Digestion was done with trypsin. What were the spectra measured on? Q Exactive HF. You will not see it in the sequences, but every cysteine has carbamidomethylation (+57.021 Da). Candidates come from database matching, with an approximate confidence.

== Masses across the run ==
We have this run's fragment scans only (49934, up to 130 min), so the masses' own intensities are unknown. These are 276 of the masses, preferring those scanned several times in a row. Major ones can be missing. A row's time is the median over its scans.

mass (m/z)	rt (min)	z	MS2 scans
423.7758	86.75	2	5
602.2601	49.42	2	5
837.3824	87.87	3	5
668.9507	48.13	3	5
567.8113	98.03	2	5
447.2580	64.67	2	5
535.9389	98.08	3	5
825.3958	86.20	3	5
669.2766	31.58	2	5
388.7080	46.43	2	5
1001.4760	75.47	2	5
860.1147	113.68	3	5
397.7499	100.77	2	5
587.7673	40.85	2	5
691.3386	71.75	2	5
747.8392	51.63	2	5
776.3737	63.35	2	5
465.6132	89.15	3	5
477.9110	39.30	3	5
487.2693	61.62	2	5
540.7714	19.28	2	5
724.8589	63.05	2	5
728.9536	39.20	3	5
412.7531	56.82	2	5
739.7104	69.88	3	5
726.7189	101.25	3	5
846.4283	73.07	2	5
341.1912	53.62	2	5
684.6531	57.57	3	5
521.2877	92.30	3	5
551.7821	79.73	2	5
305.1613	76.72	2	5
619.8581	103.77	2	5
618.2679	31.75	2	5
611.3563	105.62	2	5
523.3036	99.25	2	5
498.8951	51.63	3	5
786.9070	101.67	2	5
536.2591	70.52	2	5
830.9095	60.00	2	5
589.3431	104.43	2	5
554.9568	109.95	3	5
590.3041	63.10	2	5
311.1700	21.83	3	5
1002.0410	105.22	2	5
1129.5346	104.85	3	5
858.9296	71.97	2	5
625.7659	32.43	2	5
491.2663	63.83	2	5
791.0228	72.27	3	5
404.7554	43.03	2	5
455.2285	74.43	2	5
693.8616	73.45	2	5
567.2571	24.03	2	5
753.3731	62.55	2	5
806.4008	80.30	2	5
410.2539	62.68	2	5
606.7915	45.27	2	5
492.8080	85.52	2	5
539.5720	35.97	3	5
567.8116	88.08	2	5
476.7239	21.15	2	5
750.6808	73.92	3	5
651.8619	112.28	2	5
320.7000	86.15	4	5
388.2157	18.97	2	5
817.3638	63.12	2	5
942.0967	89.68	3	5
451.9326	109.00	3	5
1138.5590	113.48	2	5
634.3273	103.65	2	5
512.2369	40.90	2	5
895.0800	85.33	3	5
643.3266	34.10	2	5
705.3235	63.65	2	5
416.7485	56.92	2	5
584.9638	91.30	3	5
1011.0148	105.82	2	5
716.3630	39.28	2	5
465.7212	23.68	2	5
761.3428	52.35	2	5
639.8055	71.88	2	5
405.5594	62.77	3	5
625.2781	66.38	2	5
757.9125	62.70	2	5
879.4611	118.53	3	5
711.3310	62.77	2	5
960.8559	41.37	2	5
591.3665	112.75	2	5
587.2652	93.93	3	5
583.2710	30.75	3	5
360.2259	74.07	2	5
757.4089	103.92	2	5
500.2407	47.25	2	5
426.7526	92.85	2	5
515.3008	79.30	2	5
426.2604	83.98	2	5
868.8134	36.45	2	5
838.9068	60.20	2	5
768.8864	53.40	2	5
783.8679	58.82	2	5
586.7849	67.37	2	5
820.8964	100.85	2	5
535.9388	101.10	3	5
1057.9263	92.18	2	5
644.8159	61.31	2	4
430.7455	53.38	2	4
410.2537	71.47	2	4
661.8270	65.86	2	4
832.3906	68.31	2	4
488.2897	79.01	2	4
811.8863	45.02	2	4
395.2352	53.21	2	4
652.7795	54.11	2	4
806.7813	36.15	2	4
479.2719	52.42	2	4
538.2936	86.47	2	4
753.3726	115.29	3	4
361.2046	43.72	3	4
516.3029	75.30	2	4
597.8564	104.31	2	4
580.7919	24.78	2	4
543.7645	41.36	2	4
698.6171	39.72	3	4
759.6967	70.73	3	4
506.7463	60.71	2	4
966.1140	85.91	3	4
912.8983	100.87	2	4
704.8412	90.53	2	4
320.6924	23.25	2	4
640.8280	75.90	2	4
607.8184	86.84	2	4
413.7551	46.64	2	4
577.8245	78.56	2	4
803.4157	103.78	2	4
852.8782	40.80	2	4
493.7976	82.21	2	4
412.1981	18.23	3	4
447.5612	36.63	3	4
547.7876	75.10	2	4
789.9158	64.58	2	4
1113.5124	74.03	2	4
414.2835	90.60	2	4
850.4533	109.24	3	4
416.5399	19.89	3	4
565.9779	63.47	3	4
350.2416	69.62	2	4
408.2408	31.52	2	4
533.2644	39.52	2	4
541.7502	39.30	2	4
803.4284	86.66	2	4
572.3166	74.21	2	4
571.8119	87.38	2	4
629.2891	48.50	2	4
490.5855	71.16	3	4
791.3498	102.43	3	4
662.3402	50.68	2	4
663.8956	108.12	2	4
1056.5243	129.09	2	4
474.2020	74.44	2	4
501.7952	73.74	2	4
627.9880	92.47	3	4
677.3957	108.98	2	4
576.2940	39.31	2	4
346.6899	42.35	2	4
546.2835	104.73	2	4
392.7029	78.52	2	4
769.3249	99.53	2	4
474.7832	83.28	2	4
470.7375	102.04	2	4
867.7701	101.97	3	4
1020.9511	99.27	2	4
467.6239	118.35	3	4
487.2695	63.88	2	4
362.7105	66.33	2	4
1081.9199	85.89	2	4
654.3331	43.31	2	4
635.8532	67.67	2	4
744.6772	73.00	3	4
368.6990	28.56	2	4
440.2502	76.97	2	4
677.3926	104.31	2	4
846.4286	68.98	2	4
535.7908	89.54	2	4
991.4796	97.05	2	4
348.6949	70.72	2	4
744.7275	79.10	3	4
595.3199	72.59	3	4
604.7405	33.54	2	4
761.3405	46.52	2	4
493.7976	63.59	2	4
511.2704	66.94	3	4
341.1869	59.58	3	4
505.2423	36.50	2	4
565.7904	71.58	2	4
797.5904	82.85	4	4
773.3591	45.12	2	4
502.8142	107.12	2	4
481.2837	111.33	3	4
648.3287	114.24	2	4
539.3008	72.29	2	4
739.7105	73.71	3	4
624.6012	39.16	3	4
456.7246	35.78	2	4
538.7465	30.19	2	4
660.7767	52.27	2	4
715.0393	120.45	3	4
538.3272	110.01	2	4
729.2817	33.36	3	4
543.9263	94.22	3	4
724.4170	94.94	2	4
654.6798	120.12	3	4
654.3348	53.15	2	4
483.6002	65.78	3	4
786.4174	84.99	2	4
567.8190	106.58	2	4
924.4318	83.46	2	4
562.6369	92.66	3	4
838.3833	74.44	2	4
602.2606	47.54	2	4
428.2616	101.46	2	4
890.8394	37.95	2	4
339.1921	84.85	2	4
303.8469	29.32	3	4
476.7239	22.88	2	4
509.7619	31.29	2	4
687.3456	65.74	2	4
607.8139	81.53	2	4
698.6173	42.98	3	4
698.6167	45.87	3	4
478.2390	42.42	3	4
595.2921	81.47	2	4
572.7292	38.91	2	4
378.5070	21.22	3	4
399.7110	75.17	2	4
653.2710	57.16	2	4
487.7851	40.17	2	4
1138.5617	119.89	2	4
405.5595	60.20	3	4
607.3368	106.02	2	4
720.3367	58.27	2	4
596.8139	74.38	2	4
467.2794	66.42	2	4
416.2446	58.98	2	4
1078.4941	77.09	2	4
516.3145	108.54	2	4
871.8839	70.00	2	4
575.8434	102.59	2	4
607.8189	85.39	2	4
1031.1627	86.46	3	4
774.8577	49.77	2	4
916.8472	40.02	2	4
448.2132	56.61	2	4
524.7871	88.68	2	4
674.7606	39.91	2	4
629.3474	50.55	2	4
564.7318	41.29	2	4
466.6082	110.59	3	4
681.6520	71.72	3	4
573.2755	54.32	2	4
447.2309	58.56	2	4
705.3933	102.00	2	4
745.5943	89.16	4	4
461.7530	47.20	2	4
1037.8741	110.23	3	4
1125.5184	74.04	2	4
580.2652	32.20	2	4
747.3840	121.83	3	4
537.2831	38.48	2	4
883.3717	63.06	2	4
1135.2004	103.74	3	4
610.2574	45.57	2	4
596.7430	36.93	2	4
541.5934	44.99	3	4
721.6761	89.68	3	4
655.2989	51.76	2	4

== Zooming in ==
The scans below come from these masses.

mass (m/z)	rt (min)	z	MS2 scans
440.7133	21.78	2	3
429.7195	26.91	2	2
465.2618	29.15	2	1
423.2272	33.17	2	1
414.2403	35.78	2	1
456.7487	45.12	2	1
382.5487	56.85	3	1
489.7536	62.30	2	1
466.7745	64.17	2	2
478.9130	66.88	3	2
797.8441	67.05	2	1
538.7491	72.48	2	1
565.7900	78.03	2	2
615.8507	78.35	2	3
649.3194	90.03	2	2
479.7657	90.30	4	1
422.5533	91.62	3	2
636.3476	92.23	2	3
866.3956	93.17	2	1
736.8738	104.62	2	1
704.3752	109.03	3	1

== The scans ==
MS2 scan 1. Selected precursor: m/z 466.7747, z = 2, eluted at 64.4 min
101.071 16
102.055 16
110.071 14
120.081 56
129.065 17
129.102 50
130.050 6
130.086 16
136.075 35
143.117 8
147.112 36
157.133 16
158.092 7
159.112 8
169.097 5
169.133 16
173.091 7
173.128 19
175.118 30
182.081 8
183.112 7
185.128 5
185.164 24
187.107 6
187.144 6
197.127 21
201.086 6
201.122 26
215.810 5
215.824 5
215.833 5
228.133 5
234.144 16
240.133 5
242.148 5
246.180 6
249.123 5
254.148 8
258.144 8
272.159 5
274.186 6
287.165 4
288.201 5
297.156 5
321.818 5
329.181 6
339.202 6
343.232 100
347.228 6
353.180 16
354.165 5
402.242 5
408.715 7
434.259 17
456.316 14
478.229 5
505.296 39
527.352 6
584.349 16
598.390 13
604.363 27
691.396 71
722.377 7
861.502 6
Top hit: AGLSVASLSK
Match confidence: 0.99
Peak assignments:
a2	101.071
b2	129.065
y1-H2O	129.102
y1-NH3	130.086
y1	147.112
y2	234.144
internal GLS-H2O	240.133
b3	242.148
internal ASL-H2O	254.148
internal GLS	258.144
internal ASL	272.159
b4	329.181
y3	347.228
y4	434.259
y5	505.296
y6	604.363
y7	691.396
y9	861.502

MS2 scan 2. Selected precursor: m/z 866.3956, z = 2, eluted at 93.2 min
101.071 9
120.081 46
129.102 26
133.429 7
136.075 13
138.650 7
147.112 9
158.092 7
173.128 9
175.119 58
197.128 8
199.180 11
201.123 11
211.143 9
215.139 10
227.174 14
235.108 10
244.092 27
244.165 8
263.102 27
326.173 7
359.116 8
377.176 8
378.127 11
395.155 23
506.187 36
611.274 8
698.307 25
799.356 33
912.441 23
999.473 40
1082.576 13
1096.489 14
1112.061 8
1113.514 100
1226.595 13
Top hit: FDDQINSLTSSFSDR
Match confidence: 0.99
Peak assignments:
imm(Q)	101.071
imm(F)	120.081
y1-NH3	158.092
internal SL-CO	173.128
y1	175.119
internal LT-H2O	197.128
internal SL	201.123
internal LT	215.139
a2	235.108
internal DQ	244.092
b2	263.102
internal DDQ	359.116
y3	377.176
b3	378.127
b4	506.187
y5	611.274
y6	698.307
y7	799.356
y8	912.441
y9	999.473
y10-NH3	1096.489
y10	1113.514
y11	1226.595

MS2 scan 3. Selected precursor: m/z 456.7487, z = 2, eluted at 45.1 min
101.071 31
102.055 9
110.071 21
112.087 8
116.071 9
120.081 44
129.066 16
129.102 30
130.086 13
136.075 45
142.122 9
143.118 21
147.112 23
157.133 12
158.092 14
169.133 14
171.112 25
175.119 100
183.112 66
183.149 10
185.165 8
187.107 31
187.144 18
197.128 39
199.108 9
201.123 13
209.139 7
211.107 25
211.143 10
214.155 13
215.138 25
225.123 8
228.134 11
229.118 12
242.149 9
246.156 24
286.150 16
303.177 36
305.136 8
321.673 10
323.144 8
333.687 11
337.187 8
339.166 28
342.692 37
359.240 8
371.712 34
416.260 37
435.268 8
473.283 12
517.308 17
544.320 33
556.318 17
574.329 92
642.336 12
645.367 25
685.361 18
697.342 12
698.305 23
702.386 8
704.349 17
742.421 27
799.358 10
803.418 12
Top hit: [-17.0265]-QVQGTLQR
Match confidence: 0.99
Peak assignments:
imm(Q)	101.071
imm(R-NH3)	112.087
y1-NH3	158.092
y1	175.119
a2	183.112
b2	211.107
y2-NH3	286.150
y2	303.177
b3	339.166
y6-H2O^2	342.692
y3	416.260
y4	517.308
y5-H2O	556.318
y5	574.329
y6-NH3	685.361
y6	702.386

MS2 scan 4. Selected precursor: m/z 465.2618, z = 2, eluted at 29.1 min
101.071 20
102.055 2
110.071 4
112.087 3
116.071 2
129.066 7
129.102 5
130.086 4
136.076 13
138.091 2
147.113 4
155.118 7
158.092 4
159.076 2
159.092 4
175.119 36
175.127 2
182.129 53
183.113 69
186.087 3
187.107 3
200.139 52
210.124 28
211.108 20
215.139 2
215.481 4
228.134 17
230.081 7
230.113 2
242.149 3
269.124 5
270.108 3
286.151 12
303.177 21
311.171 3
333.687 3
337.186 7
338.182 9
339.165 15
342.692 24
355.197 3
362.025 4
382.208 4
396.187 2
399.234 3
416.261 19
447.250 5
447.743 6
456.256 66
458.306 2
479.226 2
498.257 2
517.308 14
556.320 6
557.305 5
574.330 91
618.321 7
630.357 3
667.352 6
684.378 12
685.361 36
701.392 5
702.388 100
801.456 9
Compared with scan 3, the neutral mass is about 17.03 Da heavier. Recurring here: scan 3's y1, y2, y3, y4, y5 and y6. Shifted by that mass: that scan's b2 to 228.134.
Top hit: QVQGTLQR
Match confidence: 0.99
Peak assignments:
a1	101.071
imm(R-NH3)	112.087
y1-NH3	158.092
internal GT	159.076
y1	175.119
internal QG	186.087
a2	200.139
b2-H2O	210.124
b2-NH3	211.108
internal TL	215.139
b2	228.134
internal LQ	242.149
y2-NH3	286.151
y2	303.177
b3-H2O	338.182
b3-NH3	339.165
y6-H2O^2	342.692
b4-NH3	396.187
y3-NH3	399.234
y3	416.261
p-H2O^2	456.256
y4	517.308
y5-H2O	556.320
y5-NH3	557.305
y5	574.330
y6-H2O	684.378
y6-NH3	685.361
y6	702.388
y7	801.456

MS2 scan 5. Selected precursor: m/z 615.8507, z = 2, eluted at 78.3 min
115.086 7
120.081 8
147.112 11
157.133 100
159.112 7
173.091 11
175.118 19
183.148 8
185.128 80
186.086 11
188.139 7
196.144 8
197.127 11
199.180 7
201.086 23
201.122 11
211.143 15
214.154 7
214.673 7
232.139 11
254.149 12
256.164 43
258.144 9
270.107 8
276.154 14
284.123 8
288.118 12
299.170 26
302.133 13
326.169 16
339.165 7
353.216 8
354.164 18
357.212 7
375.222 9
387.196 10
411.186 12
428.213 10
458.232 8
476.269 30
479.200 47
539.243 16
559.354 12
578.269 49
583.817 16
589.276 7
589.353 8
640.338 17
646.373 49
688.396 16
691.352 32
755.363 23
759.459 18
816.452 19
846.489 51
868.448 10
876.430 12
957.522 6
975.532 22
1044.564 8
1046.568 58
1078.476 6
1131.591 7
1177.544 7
Top hit: ALAESIGITVEK
Match confidence: 0.99
Peak assignments:
y1	147.112
a2	157.133
internal AE-CO	173.091
b2	185.128
internal AE	201.086
internal SI	201.122
b3	256.164
y2-H2O	258.144
internal AES-H2O	270.107
y2	276.154
internal AES	288.118
y3-H2O	357.212
y3	375.222
y4	476.269
y5	589.353
y6	646.373
y7	759.459
y8	846.489
y9-H2O	957.522
y9	975.532
y10	1046.568

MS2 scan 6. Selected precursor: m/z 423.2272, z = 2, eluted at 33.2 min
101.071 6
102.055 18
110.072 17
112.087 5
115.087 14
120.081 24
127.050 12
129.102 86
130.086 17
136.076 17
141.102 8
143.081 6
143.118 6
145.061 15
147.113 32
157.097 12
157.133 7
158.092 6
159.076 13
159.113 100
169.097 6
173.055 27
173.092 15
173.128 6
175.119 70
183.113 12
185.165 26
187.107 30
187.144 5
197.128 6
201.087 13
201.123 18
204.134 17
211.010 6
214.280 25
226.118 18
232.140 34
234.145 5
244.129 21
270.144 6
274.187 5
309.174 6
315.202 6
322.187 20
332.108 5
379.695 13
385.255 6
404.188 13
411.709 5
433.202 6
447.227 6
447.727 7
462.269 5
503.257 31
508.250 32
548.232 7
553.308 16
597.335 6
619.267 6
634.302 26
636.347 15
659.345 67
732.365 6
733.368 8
Top hit: SVGVVGDGR
Match confidence: 0.85
Peak assignments:
imm(R-NH3)	112.087
y1-NH3	158.092
a2	159.113
b2-H2O	169.097
y1	175.119
b2	187.107
b3-H2O	226.118
y2	232.140
b3	244.129
y4	404.188
y5	503.257
y7	659.345

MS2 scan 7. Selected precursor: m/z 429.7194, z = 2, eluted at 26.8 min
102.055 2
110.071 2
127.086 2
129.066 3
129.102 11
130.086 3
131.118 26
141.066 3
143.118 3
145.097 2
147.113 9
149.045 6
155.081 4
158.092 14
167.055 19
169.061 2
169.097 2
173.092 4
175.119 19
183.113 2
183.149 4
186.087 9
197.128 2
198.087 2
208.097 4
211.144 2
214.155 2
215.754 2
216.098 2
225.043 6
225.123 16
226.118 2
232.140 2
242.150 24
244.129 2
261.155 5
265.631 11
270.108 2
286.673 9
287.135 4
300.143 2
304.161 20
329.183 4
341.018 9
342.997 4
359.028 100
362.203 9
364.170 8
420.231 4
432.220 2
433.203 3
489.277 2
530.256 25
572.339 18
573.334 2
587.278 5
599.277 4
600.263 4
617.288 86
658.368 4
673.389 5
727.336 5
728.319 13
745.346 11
Top hit: LQSPEER
Match confidence: 0.99
Peak assignments:
imm(E)	102.055
y1-NH3	158.092
y1	175.119
internal QS-H2O	198.087
a2	214.155
internal QS	216.098
b2-NH3	225.123
b2	242.150
y4^2	265.631
y2-NH3	287.135
y5-H2O^2	300.143
y2	304.161
b3	329.183
y6-H2O^2	364.170
y3	433.203
y4	530.256
y5-H2O	599.277
y5-NH3	600.263
y5	617.288
y6-H2O	727.336
y6-NH3	728.319
y6	745.346

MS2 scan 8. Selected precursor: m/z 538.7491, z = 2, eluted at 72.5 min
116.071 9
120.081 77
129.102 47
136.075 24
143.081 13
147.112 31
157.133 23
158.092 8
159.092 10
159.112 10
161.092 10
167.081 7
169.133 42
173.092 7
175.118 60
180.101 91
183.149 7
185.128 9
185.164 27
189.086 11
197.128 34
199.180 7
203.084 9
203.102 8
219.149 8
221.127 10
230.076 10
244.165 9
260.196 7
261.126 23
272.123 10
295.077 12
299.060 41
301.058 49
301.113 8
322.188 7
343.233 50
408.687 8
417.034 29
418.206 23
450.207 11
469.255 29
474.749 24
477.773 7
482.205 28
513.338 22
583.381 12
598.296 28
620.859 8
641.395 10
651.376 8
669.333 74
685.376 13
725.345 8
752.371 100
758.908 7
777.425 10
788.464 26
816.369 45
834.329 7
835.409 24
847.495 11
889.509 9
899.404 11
Top hit: IM[+15.9949]M[+15.9949]AEFFR
Match confidence: 0.99
Peak assignments:
imm(F)	120.081
y1-NH3	158.092
y1	175.118
b2-CH4SO	197.128
b2	261.126
y2	322.188
y6^2	408.687
y7-CH4SO^2	450.207
y3	469.255
y7^2	482.205
y4	598.296
y5	669.333
y6-CH4SO	752.371
y6	816.369
y7-CH4SO	899.404

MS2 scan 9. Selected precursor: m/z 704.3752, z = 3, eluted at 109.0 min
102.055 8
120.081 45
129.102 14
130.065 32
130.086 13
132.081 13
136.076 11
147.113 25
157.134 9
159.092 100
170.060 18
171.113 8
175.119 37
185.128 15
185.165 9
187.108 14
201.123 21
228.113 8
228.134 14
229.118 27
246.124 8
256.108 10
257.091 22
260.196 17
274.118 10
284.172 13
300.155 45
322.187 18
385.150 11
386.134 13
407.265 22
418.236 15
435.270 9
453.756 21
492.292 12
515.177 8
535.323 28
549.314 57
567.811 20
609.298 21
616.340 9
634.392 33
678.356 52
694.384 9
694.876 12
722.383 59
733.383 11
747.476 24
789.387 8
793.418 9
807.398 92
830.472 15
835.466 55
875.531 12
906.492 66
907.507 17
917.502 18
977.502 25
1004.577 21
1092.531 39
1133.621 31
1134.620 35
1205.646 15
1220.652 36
Top hit: no confident match

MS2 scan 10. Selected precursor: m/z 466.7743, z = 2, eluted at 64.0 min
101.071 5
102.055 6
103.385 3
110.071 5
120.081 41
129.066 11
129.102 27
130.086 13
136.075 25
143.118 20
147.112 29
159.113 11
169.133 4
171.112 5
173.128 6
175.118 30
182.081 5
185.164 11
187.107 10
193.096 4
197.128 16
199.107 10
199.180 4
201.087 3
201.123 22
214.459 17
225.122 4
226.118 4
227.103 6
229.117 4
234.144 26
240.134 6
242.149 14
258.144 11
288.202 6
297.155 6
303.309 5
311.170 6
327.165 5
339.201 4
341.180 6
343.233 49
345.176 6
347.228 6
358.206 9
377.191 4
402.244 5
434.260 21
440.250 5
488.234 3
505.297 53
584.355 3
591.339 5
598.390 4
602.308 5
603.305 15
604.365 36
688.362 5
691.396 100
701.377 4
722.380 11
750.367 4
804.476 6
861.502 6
The same precursor as scan 1 and at about the same time. Recurring here: that scan's y1, y2, y3, y4, y5, y6, y7 and y9.
Top hit: AGLSVASLSK
Match confidence: 0.99
Peak assignments:
a2	101.071
b2	129.066
y1-H2O	129.102
y1-NH3	130.086
internal GL-CO	143.118
y1	147.112
internal SV-CO	159.113
internal GL	171.112
internal LS-CO	173.128
internal SV	187.107
internal LS	201.123
y2	234.144
internal GLS-H2O	240.134
b3	242.149
internal GLS	258.144
b4-H2O	311.170
internal SVAS	345.176
y3	347.228
y4	434.260
y5	505.297
y6	604.365
y7	691.396
y8	804.476
y9	861.502

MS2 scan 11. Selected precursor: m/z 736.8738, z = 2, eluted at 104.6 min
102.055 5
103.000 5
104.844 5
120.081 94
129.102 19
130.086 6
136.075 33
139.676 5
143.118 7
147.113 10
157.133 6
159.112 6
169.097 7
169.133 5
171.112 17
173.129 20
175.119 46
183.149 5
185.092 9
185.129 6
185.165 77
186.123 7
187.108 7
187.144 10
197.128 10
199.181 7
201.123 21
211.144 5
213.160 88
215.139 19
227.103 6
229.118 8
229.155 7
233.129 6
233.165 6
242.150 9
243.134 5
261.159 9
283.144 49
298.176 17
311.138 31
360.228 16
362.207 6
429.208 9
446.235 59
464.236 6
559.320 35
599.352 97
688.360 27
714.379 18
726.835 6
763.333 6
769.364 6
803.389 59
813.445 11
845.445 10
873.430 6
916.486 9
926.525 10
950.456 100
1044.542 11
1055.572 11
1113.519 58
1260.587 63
Top hit: VLFYFDEIPSSR
Match confidence: 0.99
Peak assignments:
imm(E)	102.055
imm(F)	120.081
imm(Y)	136.075
y1	175.119
internal IP-CO	183.149
internal PS	185.092
a2	185.165
internal IP	211.144
b2	213.160
internal EI-CO	215.139
internal LF-CO	233.165
internal EI	243.134
internal LF	261.159
internal FY-CO	283.144
internal IPS	298.176
internal FY	311.138
b3	360.228
y4-NH3	429.208
y4	446.235
y5	559.320
y6	688.360
y7	803.389
y8	950.456
y9	1113.519
y10	1260.587

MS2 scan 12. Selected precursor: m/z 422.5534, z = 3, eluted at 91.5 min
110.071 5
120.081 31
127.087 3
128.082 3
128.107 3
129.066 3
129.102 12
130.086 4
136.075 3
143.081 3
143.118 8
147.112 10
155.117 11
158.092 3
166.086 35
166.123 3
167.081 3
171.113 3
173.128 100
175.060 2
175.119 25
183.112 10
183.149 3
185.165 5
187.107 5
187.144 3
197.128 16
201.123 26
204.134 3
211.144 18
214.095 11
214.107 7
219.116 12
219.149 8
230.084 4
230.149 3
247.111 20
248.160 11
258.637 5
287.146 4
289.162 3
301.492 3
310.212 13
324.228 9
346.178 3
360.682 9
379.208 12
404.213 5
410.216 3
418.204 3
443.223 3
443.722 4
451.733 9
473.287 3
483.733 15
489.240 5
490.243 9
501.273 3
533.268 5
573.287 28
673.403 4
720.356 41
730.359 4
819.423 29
Top hit: SLVM[+15.9949]VFGHGFR
Match confidence: 0.99
Peak assignments:
imm(H)	110.071
imm(F)	120.081
y1-NH3	158.092
a2	173.128
y1	175.119
b2-H2O	183.112
b2	201.123
internal VM[+15.9949]-CO	219.116
internal VM[+15.9949]	247.111
y4^2	258.637
y5^2	287.146
internal VM[+15.9949]V	346.178
y6^2	360.682
y3	379.208
y7^2	410.216
y8-CH4SO^2	451.733
y8^2	483.733
y9^2	533.268
y5	573.287
y6	720.356
y7	819.423

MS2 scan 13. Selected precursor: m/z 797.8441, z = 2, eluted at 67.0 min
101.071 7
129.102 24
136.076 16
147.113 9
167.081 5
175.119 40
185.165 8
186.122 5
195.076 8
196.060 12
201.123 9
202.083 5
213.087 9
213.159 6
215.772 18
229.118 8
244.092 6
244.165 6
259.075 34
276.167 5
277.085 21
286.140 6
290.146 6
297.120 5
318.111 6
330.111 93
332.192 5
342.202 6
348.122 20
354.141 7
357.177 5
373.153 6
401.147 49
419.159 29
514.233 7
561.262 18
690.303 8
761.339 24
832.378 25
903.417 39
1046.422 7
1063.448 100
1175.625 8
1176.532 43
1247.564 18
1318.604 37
Top hit: EM[+15.9949]AAICAAAEAAEDR
Match confidence: 0.99
Peak assignments:
y1	175.119
b2-CH4SO	213.087
b2-H2O	259.075
b2	277.085
y2	290.146
b3-H2O	330.111
b3	348.122
b4-H2O	401.147
b4	419.159
b5-H2O	514.233
y5	561.262
y6	690.303
y7	761.339
y8	832.378
y9	903.417
y10-NH3	1046.422
y10	1063.448
y11	1176.532
y12	1247.564
y13	1318.604

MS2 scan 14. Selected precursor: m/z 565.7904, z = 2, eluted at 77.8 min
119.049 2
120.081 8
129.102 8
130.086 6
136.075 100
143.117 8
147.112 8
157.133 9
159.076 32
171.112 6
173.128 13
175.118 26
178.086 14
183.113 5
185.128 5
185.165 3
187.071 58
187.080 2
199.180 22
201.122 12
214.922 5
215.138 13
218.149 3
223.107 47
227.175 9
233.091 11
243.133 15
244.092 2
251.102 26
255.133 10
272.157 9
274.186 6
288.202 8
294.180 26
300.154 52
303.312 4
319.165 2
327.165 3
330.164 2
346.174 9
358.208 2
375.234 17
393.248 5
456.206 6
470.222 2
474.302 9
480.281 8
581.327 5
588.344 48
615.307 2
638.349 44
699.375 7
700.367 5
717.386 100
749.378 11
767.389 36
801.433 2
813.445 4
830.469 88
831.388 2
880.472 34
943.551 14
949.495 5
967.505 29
Top hit: YSLEGTSVFK
Match confidence: 0.99
Peak assignments:
imm(F)	120.081
y1-H2O	129.102
y1-NH3	130.086
imm(Y)	136.075
y1	147.112
a2	223.107
b2-H2O	233.091
b2	251.102
y2	294.180
internal LEG	300.154
internal SLE	330.164
b3-H2O	346.174
y3	393.248
y4	480.281
y5	581.327
y6	638.349
y7-H2O	749.378
y7	767.389
y8	880.472
y9-H2O	949.495
y9	967.505

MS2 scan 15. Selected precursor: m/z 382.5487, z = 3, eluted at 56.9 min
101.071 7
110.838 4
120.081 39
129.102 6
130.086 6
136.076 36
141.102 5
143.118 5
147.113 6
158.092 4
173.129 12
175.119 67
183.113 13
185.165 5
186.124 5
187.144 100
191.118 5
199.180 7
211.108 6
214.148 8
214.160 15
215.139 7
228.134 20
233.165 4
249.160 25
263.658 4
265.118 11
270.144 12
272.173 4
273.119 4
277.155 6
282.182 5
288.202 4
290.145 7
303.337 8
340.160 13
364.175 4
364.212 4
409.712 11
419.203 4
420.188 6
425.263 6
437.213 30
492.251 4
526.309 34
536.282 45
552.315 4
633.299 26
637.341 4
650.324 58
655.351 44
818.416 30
Top hit: TIIYETHLR
Match confidence: 0.99
Peak assignments:
imm(Y)	136.076
y1-NH3	158.092
y1	175.119
a2	187.144
b2	215.139
internal IY-CO	249.160
y4^2	263.658
internal IY	277.155
y2	288.202
y6^2	409.712
y3	425.263
y4	526.309
y5-H2O	637.341
y5	655.351
y6	818.416

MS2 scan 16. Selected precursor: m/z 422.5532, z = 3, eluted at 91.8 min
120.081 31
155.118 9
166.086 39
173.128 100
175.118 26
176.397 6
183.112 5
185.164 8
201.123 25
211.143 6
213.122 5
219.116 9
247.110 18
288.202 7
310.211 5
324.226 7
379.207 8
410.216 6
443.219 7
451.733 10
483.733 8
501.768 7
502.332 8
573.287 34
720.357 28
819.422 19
The same precursor as scan 12 and at about the same time. Recurring here: that scan's b2, y1, y3, y5, y6, y7, y7^2 and y8^2.
Top hit: SLVM[+15.9949]VFGHGFR
Match confidence: 0.99
Peak assignments:
imm(F)	120.081
a2	173.128
y1	175.118
b2-H2O	183.112
b2	201.123
internal VM[+15.9949]-CO	219.116
internal VM[+15.9949]	247.110
y3	379.207
y7^2	410.216
y8-CH4SO^2	451.733
y8^2	483.733
y5	573.287
y6	720.357
y7	819.422

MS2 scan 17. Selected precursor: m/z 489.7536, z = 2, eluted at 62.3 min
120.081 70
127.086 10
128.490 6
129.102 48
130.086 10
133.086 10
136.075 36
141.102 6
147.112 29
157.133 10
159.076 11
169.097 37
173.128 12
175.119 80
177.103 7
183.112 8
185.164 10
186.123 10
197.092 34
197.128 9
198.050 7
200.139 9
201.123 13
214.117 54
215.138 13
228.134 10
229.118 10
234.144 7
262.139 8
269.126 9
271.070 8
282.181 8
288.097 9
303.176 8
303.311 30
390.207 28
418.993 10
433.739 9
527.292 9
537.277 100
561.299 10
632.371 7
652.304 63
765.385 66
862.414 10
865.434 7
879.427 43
Top hit: VNLDFSQR
Match confidence: 0.99
Peak assignments:
imm(F)	120.081
y1	175.119
a2	186.123
b2-NH3	197.092
internal NL-CO	200.139
internal LD-CO	201.123
b2	214.117
internal NL	228.134
internal LD	229.118
y2	303.176
y3	390.207
y4	537.277
y5	652.304
y6	765.385
y7	879.427

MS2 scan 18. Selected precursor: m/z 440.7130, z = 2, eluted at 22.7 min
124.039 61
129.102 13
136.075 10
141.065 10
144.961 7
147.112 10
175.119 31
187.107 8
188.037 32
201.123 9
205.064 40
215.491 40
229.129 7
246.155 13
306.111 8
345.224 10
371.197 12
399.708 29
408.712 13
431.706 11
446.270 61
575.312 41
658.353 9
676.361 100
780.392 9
Top hit: GM[+15.9949]TETVAR
Match confidence: 0.99
Peak assignments:
b2-CH4SO	141.065
y1	175.119
internal TV	201.123
b2	205.064
y2-NH3	229.129
y2	246.155
b3	306.111
y3	345.224
p-CH4SO^2	408.712
p-H2O^2	431.706
y4	446.270
y5	575.312
y6-H2O	658.353
y6	676.361

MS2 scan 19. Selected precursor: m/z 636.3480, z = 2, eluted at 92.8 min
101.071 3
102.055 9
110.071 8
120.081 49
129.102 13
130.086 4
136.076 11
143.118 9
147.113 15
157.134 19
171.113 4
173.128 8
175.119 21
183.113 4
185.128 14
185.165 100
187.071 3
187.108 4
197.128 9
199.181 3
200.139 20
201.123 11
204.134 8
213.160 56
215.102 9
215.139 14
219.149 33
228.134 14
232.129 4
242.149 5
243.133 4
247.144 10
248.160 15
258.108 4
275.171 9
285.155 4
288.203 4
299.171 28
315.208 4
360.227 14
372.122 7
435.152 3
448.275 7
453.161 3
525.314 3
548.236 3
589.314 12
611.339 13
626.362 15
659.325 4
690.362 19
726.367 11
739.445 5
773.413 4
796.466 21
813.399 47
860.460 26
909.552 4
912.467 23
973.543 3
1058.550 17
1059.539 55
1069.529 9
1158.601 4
Top hit: LVFVSDYSITK
Match confidence: 0.99
Peak assignments:
imm(F)	120.081
y1-H2O	129.102
y1-NH3	130.086
imm(Y)	136.076
y1	147.113
internal SI-CO	173.128
internal SI-H2O	183.113
a2	185.165
internal VS	187.108
internal IT-H2O	197.128
internal SI	201.123
b2	213.160
internal IT	215.139
internal VF-CO	219.149
internal VF	247.144
y2	248.160
b3	360.227
y4	448.275
internal SDYS	453.161
y5	611.339
y6	726.367
y7	813.399
y8	912.467
y9	1059.539
y10	1158.601

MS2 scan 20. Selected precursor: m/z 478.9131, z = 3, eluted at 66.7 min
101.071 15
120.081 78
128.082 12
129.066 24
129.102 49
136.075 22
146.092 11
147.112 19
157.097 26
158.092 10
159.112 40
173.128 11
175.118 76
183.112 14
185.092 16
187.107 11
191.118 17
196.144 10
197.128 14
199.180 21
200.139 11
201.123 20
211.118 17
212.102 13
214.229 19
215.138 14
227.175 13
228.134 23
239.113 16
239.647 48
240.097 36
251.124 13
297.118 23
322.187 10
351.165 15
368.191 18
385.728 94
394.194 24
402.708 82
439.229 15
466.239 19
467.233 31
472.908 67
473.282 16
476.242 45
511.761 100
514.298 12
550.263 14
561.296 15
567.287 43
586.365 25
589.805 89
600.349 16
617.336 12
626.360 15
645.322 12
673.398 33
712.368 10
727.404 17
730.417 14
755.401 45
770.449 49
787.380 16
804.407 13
Top hit: QQGVAFPNDFRR
Match confidence: 0.99
Peak assignments:
a1	101.071
imm(F)	120.081
internal GV-CO	129.102
internal GV	157.097
y1-NH3	158.092
y1	175.118
internal PN	212.102
internal GVA	228.134
b2-H2O	239.113
y3^2	239.647
b2-NH3	240.097
b3-NH3	297.118
y6-NH3^2	394.194
y6^2	402.708
b5-H2O	466.239
p-H2O^3	472.908
y7^2	476.242
y8^2	511.761
y9^2	561.296
y10^2	589.805
y11-NH3^2	645.322
y6-NH3	787.380
y6	804.407

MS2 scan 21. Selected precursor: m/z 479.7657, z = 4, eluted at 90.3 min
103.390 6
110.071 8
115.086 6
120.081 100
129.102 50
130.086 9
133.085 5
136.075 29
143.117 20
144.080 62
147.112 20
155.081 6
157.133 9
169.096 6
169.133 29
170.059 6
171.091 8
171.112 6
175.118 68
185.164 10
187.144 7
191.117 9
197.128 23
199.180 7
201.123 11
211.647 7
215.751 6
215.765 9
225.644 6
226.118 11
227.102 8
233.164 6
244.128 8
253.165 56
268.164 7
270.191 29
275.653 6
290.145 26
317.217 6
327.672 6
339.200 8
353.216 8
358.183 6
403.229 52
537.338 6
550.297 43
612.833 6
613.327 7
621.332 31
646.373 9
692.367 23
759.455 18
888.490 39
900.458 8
Top hit: LRPM[+15.9949]TGLDKPVAAFLDR
Match confidence: 0.99
Peak assignments:
imm(F)	120.081
internal GL-CO	143.117
internal PV-CO	169.133
internal GL	171.112
y1	175.118
internal PV	197.128
internal DK	244.128
b2-NH3	253.165
internal PVA	268.164
b2	270.191
y4^2	275.653
y2	290.145
b6-H2O^2	327.672
internal PVAA	339.200
y3	403.229
y4	550.297
y5	621.332
y6	692.367
y8	888.490
b8	900.458

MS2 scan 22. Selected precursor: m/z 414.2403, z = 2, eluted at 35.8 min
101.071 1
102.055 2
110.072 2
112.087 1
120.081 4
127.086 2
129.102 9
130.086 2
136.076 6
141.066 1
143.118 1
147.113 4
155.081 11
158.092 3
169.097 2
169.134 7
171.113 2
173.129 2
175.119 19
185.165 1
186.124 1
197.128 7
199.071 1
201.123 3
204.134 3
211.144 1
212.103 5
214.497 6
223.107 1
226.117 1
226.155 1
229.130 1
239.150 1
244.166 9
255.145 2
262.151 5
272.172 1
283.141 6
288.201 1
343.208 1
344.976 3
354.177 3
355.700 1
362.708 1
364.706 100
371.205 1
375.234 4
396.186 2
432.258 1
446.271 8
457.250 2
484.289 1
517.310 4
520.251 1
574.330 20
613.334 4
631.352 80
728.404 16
Top hit: VPGGAAISR
Match confidence: 0.99
Peak assignments:
imm(R-NH3)	112.087
internal PG-CO	127.086
internal PG	155.081
y1-NH3	158.092
a2	169.134
internal IS-CO	173.129
y1	175.119
b2	197.128
internal IS	201.123
internal PGG	212.103
a3	226.155
y2	262.151
internal PGGA	283.141
internal PGGAA	354.177
y8-H2O^2	355.700
y8^2	364.706
y3	375.234
y4	446.271
y5	517.310
y6	574.330
y7	631.352
y8	728.404

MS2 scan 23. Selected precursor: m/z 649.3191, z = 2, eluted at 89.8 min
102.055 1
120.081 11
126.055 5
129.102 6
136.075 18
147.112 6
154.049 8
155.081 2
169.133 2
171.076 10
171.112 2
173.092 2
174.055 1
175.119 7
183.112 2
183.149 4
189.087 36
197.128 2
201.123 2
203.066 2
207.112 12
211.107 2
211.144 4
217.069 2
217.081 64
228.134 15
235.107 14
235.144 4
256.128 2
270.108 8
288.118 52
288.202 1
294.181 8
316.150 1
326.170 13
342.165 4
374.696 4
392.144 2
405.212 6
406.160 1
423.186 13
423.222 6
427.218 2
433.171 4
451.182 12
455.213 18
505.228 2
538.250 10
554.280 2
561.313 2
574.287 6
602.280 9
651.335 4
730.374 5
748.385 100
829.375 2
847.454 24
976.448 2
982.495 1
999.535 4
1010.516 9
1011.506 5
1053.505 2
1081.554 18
Top hit: SEAYVPLDEFK
Match confidence: 0.99
Peak assignments:
imm(E)	102.055
imm(F)	120.081
y1-H2O	129.102
imm(Y)	136.075
y1	147.112
internal VP-CO	169.133
internal PL-CO	183.149
a2	189.087
internal VP	197.128
internal AY-CO	207.112
internal PL	211.144
b2	217.081
internal AY	235.107
b3-H2O	270.108
b3	288.118
y2	294.181
y5^2	326.170
y6^2	374.696
internal DEF	392.144
y3-H2O	405.212
a4	423.186
y3	423.222
b4-H2O	433.171
b4	451.182
internal PLDE	455.213
internal LDEF	505.228
y4	538.250
internal PLDEF	602.280
y5	651.335
y6-H2O	730.374
y6	748.385
y7	847.454
y8	1010.516
y9	1081.554

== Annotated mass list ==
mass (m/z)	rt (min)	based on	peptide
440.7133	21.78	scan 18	GM[+15.9949]TETVAR
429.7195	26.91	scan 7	LQSPEER
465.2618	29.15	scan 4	QVQGTLQR
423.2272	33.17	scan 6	SVGVVGDGR
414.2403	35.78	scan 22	VPGGAAISR
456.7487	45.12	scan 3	[-17.0265]-QVQGTLQR
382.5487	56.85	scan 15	TIIYETHLR
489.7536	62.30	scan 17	VNLDFSQR
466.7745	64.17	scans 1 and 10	AGLSVASLSK
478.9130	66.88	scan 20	QQGVAFPNDFRR
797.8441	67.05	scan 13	EM[+15.9949]AAICAAAEAAEDR
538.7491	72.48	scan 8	IM[+15.9949]M[+15.9949]AEFFR
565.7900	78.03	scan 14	YSLEGTSVFK
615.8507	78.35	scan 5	ALAESIGITVEK
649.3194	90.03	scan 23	SEAYVPLDEFK
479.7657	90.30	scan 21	LRPM[+15.9949]TGLDKPVAAFLDR
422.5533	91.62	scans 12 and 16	SLVM[+15.9949]VFGHGFR
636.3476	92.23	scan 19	LVFVSDYSITK
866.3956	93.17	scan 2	FDDQINSLTSSFSDR
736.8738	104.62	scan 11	VLFYFDEIPSSR
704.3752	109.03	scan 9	unassigned